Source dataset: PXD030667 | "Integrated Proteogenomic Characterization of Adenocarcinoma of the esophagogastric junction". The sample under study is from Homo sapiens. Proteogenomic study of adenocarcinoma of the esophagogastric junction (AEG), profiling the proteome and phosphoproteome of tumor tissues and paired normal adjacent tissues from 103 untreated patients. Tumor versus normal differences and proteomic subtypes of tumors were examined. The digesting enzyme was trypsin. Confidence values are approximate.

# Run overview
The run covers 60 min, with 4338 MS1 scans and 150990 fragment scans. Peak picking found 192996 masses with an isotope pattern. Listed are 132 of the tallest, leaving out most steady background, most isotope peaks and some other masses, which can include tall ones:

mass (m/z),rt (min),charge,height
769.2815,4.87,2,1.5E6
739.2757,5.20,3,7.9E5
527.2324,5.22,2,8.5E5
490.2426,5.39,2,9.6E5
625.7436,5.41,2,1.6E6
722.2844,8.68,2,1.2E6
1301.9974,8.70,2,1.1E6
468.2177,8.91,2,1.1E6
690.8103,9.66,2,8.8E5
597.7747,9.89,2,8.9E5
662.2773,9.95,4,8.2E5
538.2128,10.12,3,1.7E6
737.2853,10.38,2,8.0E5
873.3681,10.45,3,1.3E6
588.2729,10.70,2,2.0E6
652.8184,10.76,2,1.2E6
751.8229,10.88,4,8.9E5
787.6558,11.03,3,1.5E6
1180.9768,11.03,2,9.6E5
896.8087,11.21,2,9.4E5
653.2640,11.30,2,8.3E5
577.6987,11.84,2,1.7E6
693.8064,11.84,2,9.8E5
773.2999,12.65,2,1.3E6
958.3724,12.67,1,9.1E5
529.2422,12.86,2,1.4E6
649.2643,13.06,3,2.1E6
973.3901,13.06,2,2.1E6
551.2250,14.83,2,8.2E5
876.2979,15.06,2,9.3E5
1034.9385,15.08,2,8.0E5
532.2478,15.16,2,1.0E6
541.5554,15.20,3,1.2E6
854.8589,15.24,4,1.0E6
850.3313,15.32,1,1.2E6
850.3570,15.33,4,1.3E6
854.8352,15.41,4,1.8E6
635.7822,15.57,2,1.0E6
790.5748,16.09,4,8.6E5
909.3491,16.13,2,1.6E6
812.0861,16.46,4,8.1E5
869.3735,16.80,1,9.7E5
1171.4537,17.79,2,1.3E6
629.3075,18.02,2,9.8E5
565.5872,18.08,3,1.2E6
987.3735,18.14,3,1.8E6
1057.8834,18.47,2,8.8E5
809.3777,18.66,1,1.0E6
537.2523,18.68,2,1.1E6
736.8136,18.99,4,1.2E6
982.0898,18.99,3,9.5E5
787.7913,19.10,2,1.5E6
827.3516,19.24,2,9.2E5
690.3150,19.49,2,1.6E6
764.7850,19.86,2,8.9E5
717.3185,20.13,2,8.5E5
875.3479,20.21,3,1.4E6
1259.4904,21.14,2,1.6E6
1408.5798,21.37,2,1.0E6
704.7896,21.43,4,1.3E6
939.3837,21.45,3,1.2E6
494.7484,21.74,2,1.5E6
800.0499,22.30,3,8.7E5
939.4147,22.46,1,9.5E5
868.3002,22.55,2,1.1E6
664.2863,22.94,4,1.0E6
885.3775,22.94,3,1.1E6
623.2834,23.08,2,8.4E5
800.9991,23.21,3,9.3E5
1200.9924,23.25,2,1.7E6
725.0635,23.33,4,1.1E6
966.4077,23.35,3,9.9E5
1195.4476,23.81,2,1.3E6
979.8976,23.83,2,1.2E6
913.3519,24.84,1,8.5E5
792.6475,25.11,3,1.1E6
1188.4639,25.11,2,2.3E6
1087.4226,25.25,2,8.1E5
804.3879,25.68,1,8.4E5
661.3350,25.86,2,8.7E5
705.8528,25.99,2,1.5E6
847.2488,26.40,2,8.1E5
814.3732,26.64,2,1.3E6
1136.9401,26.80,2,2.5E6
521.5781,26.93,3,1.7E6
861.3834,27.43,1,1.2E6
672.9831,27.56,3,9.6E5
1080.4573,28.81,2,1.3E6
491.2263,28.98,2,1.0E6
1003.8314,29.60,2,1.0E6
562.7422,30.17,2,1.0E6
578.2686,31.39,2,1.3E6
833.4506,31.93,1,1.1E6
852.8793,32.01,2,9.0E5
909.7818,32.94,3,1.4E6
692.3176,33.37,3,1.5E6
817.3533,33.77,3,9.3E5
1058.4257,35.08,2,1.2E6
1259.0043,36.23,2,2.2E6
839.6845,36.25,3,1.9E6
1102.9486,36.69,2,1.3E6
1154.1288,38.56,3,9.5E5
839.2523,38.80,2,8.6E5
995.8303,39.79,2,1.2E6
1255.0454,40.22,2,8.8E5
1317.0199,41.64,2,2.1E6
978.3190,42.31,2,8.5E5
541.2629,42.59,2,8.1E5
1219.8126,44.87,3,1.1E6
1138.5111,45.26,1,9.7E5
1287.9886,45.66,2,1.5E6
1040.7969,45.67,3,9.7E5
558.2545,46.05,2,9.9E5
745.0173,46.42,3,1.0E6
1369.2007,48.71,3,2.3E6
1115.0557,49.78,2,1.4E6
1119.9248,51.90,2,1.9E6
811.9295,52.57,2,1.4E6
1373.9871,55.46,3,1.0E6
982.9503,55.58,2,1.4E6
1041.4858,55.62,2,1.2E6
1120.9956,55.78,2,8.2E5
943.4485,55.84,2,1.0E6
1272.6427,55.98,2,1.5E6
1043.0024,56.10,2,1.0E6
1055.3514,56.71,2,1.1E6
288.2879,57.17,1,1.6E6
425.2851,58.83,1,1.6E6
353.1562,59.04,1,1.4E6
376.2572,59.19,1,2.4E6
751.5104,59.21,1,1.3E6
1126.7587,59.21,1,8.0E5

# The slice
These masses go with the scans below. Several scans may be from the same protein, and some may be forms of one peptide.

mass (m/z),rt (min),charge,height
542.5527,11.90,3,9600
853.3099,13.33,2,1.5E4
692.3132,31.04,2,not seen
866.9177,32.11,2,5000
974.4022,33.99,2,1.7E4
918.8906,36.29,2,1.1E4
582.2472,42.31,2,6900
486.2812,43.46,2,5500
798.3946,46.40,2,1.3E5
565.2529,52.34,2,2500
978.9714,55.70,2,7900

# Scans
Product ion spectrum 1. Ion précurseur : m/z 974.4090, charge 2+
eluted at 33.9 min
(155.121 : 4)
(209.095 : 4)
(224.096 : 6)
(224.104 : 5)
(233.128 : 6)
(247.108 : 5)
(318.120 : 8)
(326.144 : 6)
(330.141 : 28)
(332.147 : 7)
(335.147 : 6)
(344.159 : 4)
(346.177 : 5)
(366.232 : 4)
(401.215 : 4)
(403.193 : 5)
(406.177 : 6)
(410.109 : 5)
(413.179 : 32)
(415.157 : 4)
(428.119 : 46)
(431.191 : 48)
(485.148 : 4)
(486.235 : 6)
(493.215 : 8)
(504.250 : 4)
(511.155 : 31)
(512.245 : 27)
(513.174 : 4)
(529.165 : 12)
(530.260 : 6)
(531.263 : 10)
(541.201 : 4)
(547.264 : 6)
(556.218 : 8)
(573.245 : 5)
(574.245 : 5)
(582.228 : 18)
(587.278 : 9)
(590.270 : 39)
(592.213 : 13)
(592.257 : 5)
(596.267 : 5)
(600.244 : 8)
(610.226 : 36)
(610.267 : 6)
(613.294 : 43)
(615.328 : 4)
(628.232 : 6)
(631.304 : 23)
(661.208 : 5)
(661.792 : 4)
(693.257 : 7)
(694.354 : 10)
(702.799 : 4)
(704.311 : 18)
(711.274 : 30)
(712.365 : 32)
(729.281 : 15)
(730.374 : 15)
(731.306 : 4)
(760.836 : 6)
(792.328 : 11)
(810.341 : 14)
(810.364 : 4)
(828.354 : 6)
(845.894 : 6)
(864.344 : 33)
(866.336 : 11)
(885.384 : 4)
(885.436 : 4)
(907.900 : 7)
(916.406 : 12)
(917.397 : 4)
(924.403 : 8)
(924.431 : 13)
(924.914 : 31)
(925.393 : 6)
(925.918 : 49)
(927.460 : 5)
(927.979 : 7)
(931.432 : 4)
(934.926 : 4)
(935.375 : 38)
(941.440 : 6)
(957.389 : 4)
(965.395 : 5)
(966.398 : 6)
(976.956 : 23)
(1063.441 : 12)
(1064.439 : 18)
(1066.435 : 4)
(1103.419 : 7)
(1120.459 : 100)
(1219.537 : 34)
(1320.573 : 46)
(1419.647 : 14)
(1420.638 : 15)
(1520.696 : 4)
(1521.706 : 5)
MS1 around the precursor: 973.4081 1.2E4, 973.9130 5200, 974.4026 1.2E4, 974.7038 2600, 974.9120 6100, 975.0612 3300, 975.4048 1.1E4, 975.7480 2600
Sequences that fit:
  S(ph)PYTVTVGQAC(cam)NPSAC(cam)R 99%
Identified fragments: 318.120 = y2-17, 330.141 = b3-98, 335.147 = y2, 410.109 = b3-18, 428.119 = b3, 431.191 = b4-98, 493.215 = y4, 511.155 = b4-18, 529.165 = b4, 530.260 = b5-98, 573.245 = y5-17, 590.270 = y5, 600.244 = a5, 610.226 = b5-18, 610.267 = y11^2+, 628.232 = b5, 631.304 = b6-98, 704.311 = y6, 711.274 = b6-18, 729.281 = b6, 730.374 = b7-98, 760.836 = y14^2+, 810.341 = b7-18, 828.354 = b7, 864.344 = y7, 885.384 = b8, 935.375 = y8, 965.395 = precursor-18^2+, 1063.441 = y9, 1103.419 = y10-17, 1120.459 = y10, 1219.537 = y11, 1320.573 = y12, 1419.647 = y13, 1520.696 = y14, 1521.706 = y14 isotope

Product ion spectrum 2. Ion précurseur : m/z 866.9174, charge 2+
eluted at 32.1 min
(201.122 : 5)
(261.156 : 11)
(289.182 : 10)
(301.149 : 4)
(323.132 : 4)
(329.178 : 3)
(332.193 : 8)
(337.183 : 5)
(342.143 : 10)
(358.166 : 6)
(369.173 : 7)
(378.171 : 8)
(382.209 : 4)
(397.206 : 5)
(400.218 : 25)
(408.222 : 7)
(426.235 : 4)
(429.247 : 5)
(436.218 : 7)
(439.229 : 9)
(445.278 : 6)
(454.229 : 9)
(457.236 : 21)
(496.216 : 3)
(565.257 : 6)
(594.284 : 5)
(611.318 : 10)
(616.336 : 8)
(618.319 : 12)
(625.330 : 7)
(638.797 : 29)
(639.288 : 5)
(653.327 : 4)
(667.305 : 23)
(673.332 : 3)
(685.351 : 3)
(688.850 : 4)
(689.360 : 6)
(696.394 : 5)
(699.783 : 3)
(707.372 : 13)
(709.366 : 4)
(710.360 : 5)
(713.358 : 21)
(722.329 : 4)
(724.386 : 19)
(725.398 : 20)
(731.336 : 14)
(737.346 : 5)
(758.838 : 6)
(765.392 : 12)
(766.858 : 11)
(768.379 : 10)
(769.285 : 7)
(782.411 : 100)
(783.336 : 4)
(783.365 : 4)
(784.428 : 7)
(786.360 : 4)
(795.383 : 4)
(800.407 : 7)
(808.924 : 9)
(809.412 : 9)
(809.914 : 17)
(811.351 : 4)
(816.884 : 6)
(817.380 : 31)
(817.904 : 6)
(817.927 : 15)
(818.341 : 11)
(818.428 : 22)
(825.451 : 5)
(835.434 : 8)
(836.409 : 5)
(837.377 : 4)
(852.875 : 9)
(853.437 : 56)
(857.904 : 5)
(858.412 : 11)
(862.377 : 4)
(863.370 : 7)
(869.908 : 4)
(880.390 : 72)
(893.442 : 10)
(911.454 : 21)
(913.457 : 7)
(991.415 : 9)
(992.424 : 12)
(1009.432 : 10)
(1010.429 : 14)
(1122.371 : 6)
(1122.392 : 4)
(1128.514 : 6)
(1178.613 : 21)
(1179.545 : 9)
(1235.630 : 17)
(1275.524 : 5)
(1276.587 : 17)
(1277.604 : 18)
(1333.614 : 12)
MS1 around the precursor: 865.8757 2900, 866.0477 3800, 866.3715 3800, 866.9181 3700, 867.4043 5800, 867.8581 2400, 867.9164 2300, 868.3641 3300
Sequences that fit:
  VTAQGPGLEPS(ph)GNIANK 99%
Identified fragments: 201.122 = b2, 261.156 = y2, 301.149 = internal TAQ, 332.193 = y3, 382.209 = b4-18, 397.206 = internal PGLE, 400.218 = b4, 429.247 = a5, 439.229 = b5-18, 445.278 = y4, 457.236 = b5, 496.216 = y9-18^2+, 594.284 = b7-17, 611.318 = b7, 616.336 = y6, 618.319 = y13-98^2+, 638.797 = y12^2+, 667.305 = y13^2+, 685.351 = y7-98, 707.372 = b8-17, 722.329 = y14-18^2+, 724.386 = b8, 731.336 = y14^2+, 766.858 = y15^2+, 768.379 = y16-98^2+, 782.411 = y8-98, 783.336 = y7, 817.380 = y16^2+, 817.927 = precursor-98^2+, 818.428 = precursor-98^2+ isotope, 835.434 = b9-18, 836.409 = b9-17, 853.437 = b9, 857.904 = precursor-18^2+, 858.412 = precursor-17^2+, 862.377 = y8-18, 863.370 = y8-17, 880.390 = y8, 911.454 = y9-98, 991.415 = y9-18, 1009.432 = y9, 1178.613 = y12-98, 1179.545 = y11, 1235.630 = y13-98, 1276.587 = y12, 1333.614 = y13

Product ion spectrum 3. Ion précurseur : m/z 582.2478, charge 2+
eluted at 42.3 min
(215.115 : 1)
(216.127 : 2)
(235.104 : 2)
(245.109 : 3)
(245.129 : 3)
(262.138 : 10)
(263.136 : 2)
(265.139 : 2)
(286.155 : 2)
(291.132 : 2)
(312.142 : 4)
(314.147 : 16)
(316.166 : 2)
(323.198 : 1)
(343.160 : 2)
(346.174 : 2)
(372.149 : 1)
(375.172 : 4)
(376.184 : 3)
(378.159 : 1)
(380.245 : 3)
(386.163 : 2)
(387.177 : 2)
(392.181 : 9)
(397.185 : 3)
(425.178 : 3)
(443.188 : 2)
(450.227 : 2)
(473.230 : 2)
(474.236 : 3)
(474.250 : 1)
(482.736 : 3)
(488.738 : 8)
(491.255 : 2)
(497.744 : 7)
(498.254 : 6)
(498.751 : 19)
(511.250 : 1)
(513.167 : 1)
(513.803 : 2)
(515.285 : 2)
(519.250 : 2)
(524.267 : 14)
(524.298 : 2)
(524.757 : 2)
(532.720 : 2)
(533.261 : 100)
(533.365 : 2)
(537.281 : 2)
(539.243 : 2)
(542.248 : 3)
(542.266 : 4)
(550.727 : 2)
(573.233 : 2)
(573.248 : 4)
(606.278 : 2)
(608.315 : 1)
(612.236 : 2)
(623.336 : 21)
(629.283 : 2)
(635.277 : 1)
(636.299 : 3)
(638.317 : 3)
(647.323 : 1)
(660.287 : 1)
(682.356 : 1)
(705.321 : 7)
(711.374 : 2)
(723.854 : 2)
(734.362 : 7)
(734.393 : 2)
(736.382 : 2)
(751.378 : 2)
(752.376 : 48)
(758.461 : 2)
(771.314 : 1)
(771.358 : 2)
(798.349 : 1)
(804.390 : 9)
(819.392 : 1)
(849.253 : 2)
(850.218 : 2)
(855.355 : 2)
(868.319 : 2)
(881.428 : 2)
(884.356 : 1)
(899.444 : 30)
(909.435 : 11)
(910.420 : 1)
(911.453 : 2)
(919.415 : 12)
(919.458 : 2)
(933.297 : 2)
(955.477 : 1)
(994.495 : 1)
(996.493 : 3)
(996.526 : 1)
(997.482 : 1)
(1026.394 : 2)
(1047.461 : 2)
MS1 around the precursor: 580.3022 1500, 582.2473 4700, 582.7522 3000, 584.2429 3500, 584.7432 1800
Sequences that fit:
  S(ph)PFEVYVDK 99%
Identified fragments: 245.109 = y2-17, 245.129 = internal PF, 262.138 = y2, 263.136 = internal VY, 314.147 = b3-98, 376.184 = internal FEV, 392.181 = internal EVY, 443.188 = b4-98, 450.227 = y7^2+, 498.751 = y8^2+, 524.267 = y4, 533.261 = precursor-98^2+, 539.243 = internal FEVY, 573.248 = precursor-18^2+, 623.336 = y5, 636.299 = internal PFEVY, 705.321 = b6-98, 734.362 = y6-18, 752.376 = y6, 804.390 = b7-98, 881.428 = y7-18, 884.356 = b7-18, 899.444 = y7, 919.415 = b8-98, 996.493 = y8

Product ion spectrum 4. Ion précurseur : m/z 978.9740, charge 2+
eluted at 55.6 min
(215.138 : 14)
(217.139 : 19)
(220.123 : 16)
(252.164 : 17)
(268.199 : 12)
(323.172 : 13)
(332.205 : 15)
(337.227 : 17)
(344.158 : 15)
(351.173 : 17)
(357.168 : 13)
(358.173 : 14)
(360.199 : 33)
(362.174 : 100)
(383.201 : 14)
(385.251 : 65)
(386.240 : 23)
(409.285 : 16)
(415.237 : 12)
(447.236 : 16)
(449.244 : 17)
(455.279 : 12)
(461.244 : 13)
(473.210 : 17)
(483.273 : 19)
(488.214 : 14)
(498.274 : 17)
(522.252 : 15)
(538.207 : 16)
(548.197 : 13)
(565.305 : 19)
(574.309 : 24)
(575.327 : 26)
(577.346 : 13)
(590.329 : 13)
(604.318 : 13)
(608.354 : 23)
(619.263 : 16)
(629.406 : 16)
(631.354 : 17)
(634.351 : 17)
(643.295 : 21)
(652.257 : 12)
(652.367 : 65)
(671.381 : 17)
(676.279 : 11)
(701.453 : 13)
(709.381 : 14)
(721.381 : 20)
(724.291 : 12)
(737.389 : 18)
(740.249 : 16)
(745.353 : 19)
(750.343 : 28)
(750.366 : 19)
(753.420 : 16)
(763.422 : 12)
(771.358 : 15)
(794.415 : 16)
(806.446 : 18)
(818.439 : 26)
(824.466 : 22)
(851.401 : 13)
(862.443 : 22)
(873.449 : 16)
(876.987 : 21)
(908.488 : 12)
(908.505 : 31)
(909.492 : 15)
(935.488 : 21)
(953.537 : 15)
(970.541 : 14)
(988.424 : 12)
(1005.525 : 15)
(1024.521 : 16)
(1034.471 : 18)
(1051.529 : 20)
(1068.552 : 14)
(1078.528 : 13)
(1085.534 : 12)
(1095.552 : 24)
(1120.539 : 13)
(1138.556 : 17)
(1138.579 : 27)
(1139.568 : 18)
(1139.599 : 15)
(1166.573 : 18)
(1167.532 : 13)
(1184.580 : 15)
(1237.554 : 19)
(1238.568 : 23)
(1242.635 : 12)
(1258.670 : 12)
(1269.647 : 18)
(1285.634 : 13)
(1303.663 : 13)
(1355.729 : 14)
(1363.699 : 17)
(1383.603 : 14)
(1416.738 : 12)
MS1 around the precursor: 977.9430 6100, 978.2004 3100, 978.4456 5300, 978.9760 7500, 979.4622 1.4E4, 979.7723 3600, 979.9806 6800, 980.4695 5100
Sequences that fit:
  TIM(ox)VLFADQATPTS(ph)PIR 95%
Identified fragments: 215.138 = b2, 344.158 = b3-18, 362.174 = b3, 385.251 = y3, 461.244 = b4, 652.367 = y6-98, 721.381 = b6, 750.343 = y6, 753.420 = y7-98, 824.466 = y8-98, 851.401 = y7, 1138.579 = y11-98, 1285.634 = y12-98, 1383.603 = y12

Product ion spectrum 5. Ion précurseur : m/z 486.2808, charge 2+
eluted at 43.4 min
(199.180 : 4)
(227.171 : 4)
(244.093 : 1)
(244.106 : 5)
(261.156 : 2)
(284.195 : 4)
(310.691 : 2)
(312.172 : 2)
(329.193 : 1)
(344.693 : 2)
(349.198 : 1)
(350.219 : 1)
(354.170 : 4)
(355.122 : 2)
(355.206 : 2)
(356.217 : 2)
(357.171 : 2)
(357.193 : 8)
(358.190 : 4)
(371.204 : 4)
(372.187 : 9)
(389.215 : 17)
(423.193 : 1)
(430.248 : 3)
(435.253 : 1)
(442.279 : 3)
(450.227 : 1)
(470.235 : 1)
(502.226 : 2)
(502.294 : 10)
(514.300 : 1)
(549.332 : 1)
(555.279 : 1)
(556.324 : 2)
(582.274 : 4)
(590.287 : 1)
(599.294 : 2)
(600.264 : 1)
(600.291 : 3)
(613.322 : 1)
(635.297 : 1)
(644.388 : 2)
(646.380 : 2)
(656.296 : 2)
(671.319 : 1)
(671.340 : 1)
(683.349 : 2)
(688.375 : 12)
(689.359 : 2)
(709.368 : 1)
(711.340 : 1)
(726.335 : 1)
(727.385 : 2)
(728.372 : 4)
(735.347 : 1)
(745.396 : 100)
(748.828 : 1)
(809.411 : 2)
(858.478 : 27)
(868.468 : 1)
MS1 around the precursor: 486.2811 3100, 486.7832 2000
Sequences that fit:
  LLGWIQNK 95%
Identified fragments: 199.180 = a2, 227.171 = b2, 244.106 = internal GW, 261.156 = y2, 284.195 = b3, 344.693 = y5^2+, 357.193 = internal LGW, 371.204 = y3-18, 372.187 = y3-17, 389.215 = y3, 502.294 = y4, 671.340 = y5-17, 688.375 = y5, 728.372 = y6-17, 745.396 = y6, 858.478 = y7

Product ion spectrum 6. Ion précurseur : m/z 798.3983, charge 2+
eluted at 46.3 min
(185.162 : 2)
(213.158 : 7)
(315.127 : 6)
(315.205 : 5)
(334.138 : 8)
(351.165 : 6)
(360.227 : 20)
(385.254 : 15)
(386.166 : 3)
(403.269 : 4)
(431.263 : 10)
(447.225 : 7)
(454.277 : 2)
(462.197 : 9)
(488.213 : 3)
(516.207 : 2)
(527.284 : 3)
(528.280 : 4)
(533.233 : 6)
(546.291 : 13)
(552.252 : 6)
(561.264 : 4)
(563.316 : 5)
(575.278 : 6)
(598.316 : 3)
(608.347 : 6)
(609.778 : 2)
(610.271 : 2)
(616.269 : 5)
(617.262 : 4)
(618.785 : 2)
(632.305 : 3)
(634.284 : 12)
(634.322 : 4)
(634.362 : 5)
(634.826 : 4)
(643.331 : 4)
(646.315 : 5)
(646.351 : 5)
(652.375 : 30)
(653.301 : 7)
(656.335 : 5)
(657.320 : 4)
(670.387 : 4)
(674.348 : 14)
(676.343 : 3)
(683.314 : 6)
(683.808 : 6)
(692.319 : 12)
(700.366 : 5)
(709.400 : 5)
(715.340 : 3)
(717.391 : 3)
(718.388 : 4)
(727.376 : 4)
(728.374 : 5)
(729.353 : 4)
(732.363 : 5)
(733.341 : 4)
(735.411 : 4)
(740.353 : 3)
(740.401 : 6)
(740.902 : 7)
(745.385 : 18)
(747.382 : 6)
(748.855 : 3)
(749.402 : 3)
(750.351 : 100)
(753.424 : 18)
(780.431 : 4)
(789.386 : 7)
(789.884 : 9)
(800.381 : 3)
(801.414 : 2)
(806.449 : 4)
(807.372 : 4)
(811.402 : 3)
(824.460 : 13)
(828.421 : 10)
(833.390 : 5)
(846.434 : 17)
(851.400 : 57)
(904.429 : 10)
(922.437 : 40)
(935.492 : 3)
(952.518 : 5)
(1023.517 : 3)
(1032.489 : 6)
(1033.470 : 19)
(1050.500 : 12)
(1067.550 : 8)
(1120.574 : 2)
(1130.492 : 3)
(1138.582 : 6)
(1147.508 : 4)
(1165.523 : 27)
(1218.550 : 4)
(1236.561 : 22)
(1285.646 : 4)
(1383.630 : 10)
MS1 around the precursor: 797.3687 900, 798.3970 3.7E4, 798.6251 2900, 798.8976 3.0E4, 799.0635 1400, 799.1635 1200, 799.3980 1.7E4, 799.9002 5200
Relative to scan 4, this peptide measures about 361.15 Da lighter. Recurring here: that scan's y3, y6, y7 and y12. Moved by the same mass: that scan's b6 to 360.227 (b3 here).
Sequences that fit:
  VLFADQATPTS(ph)PIR 99%
Identified fragments: 185.162 = a2, 213.158 = b2, 315.127 = internal ADQ, 334.138 = internal FAD, 360.227 = b3, 385.254 = y3, 386.166 = internal ADQA, 403.269 = a4, 431.263 = b4, 447.225 = internal LFAD, 454.277 = y4-98, 462.197 = internal FADQ, 528.280 = b5-18, 546.291 = b5, 552.252 = y4, 609.778 = y11-18^2+, 610.271 = y11-17^2+, 618.785 = y11^2+, 643.331 = y12-98^2+, 646.351 = a6, 652.375 = y6-98, 653.301 = y5, 656.335 = b6-18, 657.320 = b6-17, 674.348 = b6, 683.314 = y12-18^2+, 683.808 = y12-17^2+, 692.319 = y12^2+, 717.391 = a7, 727.376 = b7-18, 740.353 = y13-17^2+, 745.385 = b7, 748.855 = y13^2+, 749.402 = precursor-98^2+, 750.351 = y6, 753.424 = y7-98, 789.386 = precursor-18^2+, 789.884 = precursor-17^2+, 824.460 = y8-98, 828.421 = b8-18, 833.390 = y7-18, 846.434 = b8, 851.400 = y7, 904.429 = y8-18, 922.437 = y8, 952.518 = y9-98, 1032.489 = y9-18, 1033.470 = y9-17, 1050.500 = y9, 1067.550 = y10-98, 1138.582 = y11-98, 1147.508 = y10-18, 1165.523 = y10, 1218.550 = y11-18, 1236.561 = y11, 1285.646 = y12-98, 1383.630 = y12

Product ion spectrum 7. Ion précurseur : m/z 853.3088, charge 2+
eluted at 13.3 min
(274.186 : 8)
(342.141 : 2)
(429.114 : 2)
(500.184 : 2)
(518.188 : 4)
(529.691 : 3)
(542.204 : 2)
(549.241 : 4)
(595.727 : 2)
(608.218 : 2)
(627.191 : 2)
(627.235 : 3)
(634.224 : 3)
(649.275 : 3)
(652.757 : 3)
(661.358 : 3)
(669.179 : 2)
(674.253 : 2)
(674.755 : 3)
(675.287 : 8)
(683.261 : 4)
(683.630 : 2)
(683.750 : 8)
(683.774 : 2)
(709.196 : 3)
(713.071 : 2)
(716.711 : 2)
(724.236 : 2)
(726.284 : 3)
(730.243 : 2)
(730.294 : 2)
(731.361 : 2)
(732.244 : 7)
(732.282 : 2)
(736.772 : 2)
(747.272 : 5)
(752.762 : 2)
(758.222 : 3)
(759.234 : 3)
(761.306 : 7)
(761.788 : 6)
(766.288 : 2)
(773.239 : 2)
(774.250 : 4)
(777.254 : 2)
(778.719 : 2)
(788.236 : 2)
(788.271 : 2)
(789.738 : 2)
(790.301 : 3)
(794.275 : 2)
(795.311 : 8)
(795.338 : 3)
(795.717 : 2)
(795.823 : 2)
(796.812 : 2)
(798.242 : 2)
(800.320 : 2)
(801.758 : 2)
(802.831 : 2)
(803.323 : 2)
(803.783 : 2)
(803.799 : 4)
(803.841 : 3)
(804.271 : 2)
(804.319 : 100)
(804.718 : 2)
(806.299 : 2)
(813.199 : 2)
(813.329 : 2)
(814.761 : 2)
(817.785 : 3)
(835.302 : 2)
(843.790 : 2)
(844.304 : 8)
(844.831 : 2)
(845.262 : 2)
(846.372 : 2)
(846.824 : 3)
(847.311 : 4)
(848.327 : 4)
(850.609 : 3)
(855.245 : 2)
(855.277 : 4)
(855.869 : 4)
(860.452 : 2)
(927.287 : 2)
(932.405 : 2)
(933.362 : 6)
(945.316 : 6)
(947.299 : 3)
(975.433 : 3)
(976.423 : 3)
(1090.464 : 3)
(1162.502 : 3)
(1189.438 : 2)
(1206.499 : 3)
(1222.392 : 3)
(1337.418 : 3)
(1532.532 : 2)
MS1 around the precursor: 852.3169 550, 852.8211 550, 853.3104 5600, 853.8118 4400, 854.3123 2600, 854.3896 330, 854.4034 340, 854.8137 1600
Sequences that fit:
  IEC(cam)DDKGDGS(ph)C(cam)DVR 99%
Identified fragments: 274.186 = y2, 500.184 = b4-18, 518.188 = b4, 549.241 = y4, 675.287 = y6-98, 683.261 = y12-98^2+, 716.711 = b12^2+, 732.244 = y12^2+, 761.306 = b6, 790.301 = y7-98, 800.320 = b7-18, 804.319 = precursor-98^2+, 844.304 = precursor-18^2+, 927.287 = y8-18, 933.362 = b8, 945.316 = y8, 975.433 = y9-98, 1090.464 = y10-98

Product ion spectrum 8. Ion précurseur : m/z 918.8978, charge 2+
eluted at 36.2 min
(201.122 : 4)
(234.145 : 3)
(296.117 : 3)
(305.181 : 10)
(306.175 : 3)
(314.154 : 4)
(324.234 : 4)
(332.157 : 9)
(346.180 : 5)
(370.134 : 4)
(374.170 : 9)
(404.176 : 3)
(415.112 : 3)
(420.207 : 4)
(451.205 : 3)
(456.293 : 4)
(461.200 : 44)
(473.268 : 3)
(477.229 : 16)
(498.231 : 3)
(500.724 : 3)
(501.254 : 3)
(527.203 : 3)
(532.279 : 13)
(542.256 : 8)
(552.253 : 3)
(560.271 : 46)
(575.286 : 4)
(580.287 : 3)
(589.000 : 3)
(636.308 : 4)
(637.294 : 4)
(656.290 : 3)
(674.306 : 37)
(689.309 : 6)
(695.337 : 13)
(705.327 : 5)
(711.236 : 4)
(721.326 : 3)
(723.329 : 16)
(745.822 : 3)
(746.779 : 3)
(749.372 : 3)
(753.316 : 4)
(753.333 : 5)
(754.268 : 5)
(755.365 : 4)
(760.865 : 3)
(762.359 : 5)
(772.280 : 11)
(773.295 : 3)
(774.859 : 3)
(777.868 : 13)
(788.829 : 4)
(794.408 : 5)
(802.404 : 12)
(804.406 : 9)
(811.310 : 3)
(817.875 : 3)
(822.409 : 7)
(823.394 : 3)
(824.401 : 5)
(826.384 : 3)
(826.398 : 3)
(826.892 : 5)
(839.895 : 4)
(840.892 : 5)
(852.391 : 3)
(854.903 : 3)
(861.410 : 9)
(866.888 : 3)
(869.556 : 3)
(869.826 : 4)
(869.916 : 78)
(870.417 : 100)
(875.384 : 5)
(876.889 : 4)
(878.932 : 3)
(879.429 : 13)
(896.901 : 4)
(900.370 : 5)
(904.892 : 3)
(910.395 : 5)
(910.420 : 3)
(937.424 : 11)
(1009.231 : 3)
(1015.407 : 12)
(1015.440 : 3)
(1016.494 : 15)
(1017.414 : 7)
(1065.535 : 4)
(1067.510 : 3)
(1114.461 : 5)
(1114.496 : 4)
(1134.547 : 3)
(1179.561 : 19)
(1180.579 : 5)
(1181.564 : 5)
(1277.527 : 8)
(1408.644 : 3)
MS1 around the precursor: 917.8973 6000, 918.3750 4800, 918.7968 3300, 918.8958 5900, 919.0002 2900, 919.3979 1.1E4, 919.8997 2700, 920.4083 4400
Sequences that fit:
  SPFEVYVDKS(ph)QGDASK 99%
Identified fragments: 234.145 = y2, 305.181 = y3, 314.154 = b3-18, 332.157 = b3, 374.170 = internal PFE, 420.207 = y4, 461.200 = b4, 477.229 = y5, 542.256 = b5-18, 560.271 = b5, 674.306 = y7-98, 695.337 = a6, 705.327 = b6-18, 723.329 = b6, 753.333 = y13^2+, 754.268 = y7-18, 772.280 = y7, 777.868 = y14-98^2+, 794.408 = a7, 802.404 = y8-98, 804.406 = b7-18, 822.409 = b7, 826.398 = y15-98^2+, 826.892 = y15-98^2+ isotope, 866.888 = y15-17^2+, 869.916 = precursor-98^2+, 870.417 = precursor-98^2+ isotope, 875.384 = y15^2+, 900.370 = y8, 910.395 = precursor-17^2+, 937.424 = b8, 1015.407 = y9, 1016.494 = y10-98, 1065.535 = b9, 1114.461 = y10, 1134.547 = b10-98, 1179.561 = y11-98, 1277.527 = y11

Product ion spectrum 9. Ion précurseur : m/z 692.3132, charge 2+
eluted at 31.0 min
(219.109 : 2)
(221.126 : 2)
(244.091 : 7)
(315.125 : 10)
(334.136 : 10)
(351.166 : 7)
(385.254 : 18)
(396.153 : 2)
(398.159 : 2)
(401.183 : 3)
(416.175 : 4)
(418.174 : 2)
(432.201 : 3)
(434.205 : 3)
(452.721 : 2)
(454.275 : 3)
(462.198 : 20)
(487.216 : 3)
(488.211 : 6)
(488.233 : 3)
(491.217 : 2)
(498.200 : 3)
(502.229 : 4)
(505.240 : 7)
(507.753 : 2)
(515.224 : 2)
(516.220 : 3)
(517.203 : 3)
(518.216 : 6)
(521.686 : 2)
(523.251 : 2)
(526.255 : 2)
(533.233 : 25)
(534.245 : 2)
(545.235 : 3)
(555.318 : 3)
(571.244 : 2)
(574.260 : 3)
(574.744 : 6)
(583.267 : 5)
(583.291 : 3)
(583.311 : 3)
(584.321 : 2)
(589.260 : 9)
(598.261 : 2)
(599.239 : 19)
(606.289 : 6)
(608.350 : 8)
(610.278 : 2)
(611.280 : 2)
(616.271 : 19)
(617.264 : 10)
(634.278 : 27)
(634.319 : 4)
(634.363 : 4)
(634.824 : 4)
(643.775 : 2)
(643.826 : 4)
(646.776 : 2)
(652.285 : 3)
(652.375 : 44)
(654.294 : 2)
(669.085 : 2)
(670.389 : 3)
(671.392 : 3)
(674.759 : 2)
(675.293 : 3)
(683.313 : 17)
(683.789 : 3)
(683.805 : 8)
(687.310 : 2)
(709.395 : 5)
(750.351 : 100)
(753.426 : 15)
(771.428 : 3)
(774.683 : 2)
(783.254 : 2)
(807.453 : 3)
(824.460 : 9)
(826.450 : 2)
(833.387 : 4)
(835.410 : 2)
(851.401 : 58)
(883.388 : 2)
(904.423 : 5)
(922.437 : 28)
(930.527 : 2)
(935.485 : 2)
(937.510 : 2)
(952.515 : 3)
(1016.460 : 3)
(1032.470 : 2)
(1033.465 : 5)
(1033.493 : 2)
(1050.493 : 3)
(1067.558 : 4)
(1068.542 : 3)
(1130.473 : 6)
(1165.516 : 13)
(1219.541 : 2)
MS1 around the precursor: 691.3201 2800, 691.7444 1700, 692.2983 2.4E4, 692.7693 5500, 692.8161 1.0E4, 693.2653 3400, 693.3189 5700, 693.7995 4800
Compared with scan 6, this peptide measures about 212.17 Da lighter. Shared peaks include scan 6's y3, y6, y7, y8, y9 and y10. Shifted by that mass: scan 6's b8 to 634.278 (b6 here).
Sequences that fit:
  FADQATPTS(ph)PIR 95%
Identified fragments: 219.109 = b2, 244.091 = internal DQ, 334.136 = b3, 385.254 = y3, 416.175 = internal DQAT, 452.721 = y8-18^2+, 454.275 = y4-98, 462.198 = b4, 505.240 = a5, 515.224 = b5-18, 533.233 = b5, 534.245 = y4-18, 555.318 = y5-98, 574.260 = y10-18^2+, 574.744 = y10-17^2+, 583.267 = y10^2+, 606.289 = a6, 610.278 = y11-17^2+, 616.271 = b6-18, 617.264 = b6-17, 634.278 = b6, 652.375 = y6-98, 683.313 = precursor-18^2+, 683.805 = precursor-17^2+, 750.351 = y6, 753.426 = y7-98, 824.460 = y8-98, 833.387 = y7-18, 851.401 = y7, 904.423 = y8-18, 922.437 = y8, 952.515 = y9-98, 1032.470 = y9-18, 1033.465 = y9-17, 1050.493 = y9, 1067.558 = y10-98, 1165.516 = y10, 1219.541 = y11-17

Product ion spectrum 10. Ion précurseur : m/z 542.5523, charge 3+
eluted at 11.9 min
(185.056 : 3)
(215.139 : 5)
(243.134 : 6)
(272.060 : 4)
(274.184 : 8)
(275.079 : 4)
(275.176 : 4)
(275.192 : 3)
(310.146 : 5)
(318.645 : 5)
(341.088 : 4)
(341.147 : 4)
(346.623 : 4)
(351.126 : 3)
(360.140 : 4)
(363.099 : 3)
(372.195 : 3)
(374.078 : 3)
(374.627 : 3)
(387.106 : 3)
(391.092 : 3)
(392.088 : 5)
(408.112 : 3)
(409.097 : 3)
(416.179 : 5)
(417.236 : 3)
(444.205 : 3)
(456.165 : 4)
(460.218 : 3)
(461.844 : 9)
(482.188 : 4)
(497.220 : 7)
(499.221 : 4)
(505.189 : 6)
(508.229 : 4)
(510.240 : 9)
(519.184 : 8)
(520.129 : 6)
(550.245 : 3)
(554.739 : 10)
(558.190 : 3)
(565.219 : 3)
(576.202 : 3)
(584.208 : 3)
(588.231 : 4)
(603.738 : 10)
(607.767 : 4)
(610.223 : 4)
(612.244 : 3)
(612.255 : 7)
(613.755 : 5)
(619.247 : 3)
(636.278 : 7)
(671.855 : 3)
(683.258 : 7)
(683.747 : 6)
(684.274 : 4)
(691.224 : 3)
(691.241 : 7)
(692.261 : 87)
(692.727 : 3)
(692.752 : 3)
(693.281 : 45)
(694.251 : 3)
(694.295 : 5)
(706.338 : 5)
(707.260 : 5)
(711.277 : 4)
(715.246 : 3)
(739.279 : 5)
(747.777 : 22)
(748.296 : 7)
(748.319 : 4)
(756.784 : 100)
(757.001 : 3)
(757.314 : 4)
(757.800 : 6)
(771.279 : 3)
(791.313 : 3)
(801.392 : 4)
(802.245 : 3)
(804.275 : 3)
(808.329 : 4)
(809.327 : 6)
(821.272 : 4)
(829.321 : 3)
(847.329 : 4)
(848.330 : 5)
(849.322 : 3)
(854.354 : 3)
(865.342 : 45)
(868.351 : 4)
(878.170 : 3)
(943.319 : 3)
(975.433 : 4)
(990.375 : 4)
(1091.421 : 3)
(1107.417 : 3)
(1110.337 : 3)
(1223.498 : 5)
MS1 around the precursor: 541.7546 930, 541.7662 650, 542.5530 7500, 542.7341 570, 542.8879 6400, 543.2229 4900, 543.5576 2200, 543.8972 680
Compared with scan 7, the neutral mass is about 79.97 Da lighter. Recurring here: that scan's y2. Moved by the same mass, divided by the ion's charge: scan 7's y8 to 865.342, y12^2+ to 692.261.
Sequences that fit:
  IEC(cam)DDKGDGSC(cam)DVR 99%
Identified fragments: 215.139 = a2, 243.134 = b2, 274.184 = y2, 318.645 = y5^2+, 363.099 = internal SC(cam)D, 372.195 = y3-17, 391.092 = internal C(cam)DD, 416.179 = internal DDKG, 497.220 = y9^2+, 519.184 = internal C(cam)DDK, 554.739 = y10^2+, 603.738 = y11-17^2+, 610.223 = b11-18^2+, 612.255 = y11^2+, 619.247 = y5-17, 636.278 = y5, 683.258 = y12-18^2+, 683.747 = y12-17^2+, 692.261 = y12^2+, 747.777 = y13-18^2+, 756.784 = y13^2+, 791.313 = y7-17, 808.329 = y7, 847.329 = y8-18, 848.330 = y8-17, 865.342 = y8, 975.433 = y9-18, 990.375 = b9, 1091.421 = y10-17, 1223.498 = y11

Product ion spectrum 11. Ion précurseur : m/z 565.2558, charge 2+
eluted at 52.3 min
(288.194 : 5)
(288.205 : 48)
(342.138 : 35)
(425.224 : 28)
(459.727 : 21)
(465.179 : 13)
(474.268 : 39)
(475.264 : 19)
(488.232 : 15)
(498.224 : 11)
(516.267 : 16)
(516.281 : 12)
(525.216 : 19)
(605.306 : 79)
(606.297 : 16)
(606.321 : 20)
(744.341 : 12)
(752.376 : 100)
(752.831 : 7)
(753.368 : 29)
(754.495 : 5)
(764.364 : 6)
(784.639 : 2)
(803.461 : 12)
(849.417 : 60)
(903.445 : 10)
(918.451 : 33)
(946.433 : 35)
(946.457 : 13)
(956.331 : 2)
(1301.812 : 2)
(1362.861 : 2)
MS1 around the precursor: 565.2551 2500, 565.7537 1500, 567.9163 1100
Sequences that fit:
  LS(ph)PFMADIR 99%
Identified fragments: 288.205 = y2, 425.224 = y7^2+, 459.727 = y8-98^2+, 465.179 = internal FMAD, 474.268 = y4, 516.267 = precursor-98^2+, 525.216 = b4, 605.306 = y5, 744.341 = b7-98, 752.376 = y6, 849.417 = y7, 918.451 = y8-98

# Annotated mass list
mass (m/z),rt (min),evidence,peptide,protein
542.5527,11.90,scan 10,IEC(cam)DDKGDGSC(cam)DVR,FLNA (or a close relative)
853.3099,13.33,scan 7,IEC(cam)DDKGDGS(ph)C(cam)DVR,FLNA (or a close relative)
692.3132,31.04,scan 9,FADQATPTS(ph)PIR,FLNA
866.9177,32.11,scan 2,VTAQGPGLEPS(ph)GNIANK,FLNA
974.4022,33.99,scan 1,S(ph)PYTVTVGQAC(cam)NPSAC(cam)R,FLNA
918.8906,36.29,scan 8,SPFEVYVDKS(ph)QGDASK,FLNA
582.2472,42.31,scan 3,S(ph)PFEVYVDK,FLNA
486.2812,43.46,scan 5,LLGWIQNK,FLNA (or a close relative)
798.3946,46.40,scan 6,VLFADQATPTS(ph)PIR,FLNA
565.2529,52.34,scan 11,LS(ph)PFMADIR,FLNA
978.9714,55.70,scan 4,TIM(ox)VLFADQATPTS(ph)PIR,FLNA

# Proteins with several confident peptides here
- Scans 1, 2, 3, 4, 5, 6, 7, 8, 9, 10 and 11: 10 peptides of Filamin-A (FLNA, P21333). These scans cover residues 172-179, 368-400, 468-484, 621-634, 656-664 and 847-863 of its 2647 residues. 2 of the peptides could also come from a close relative.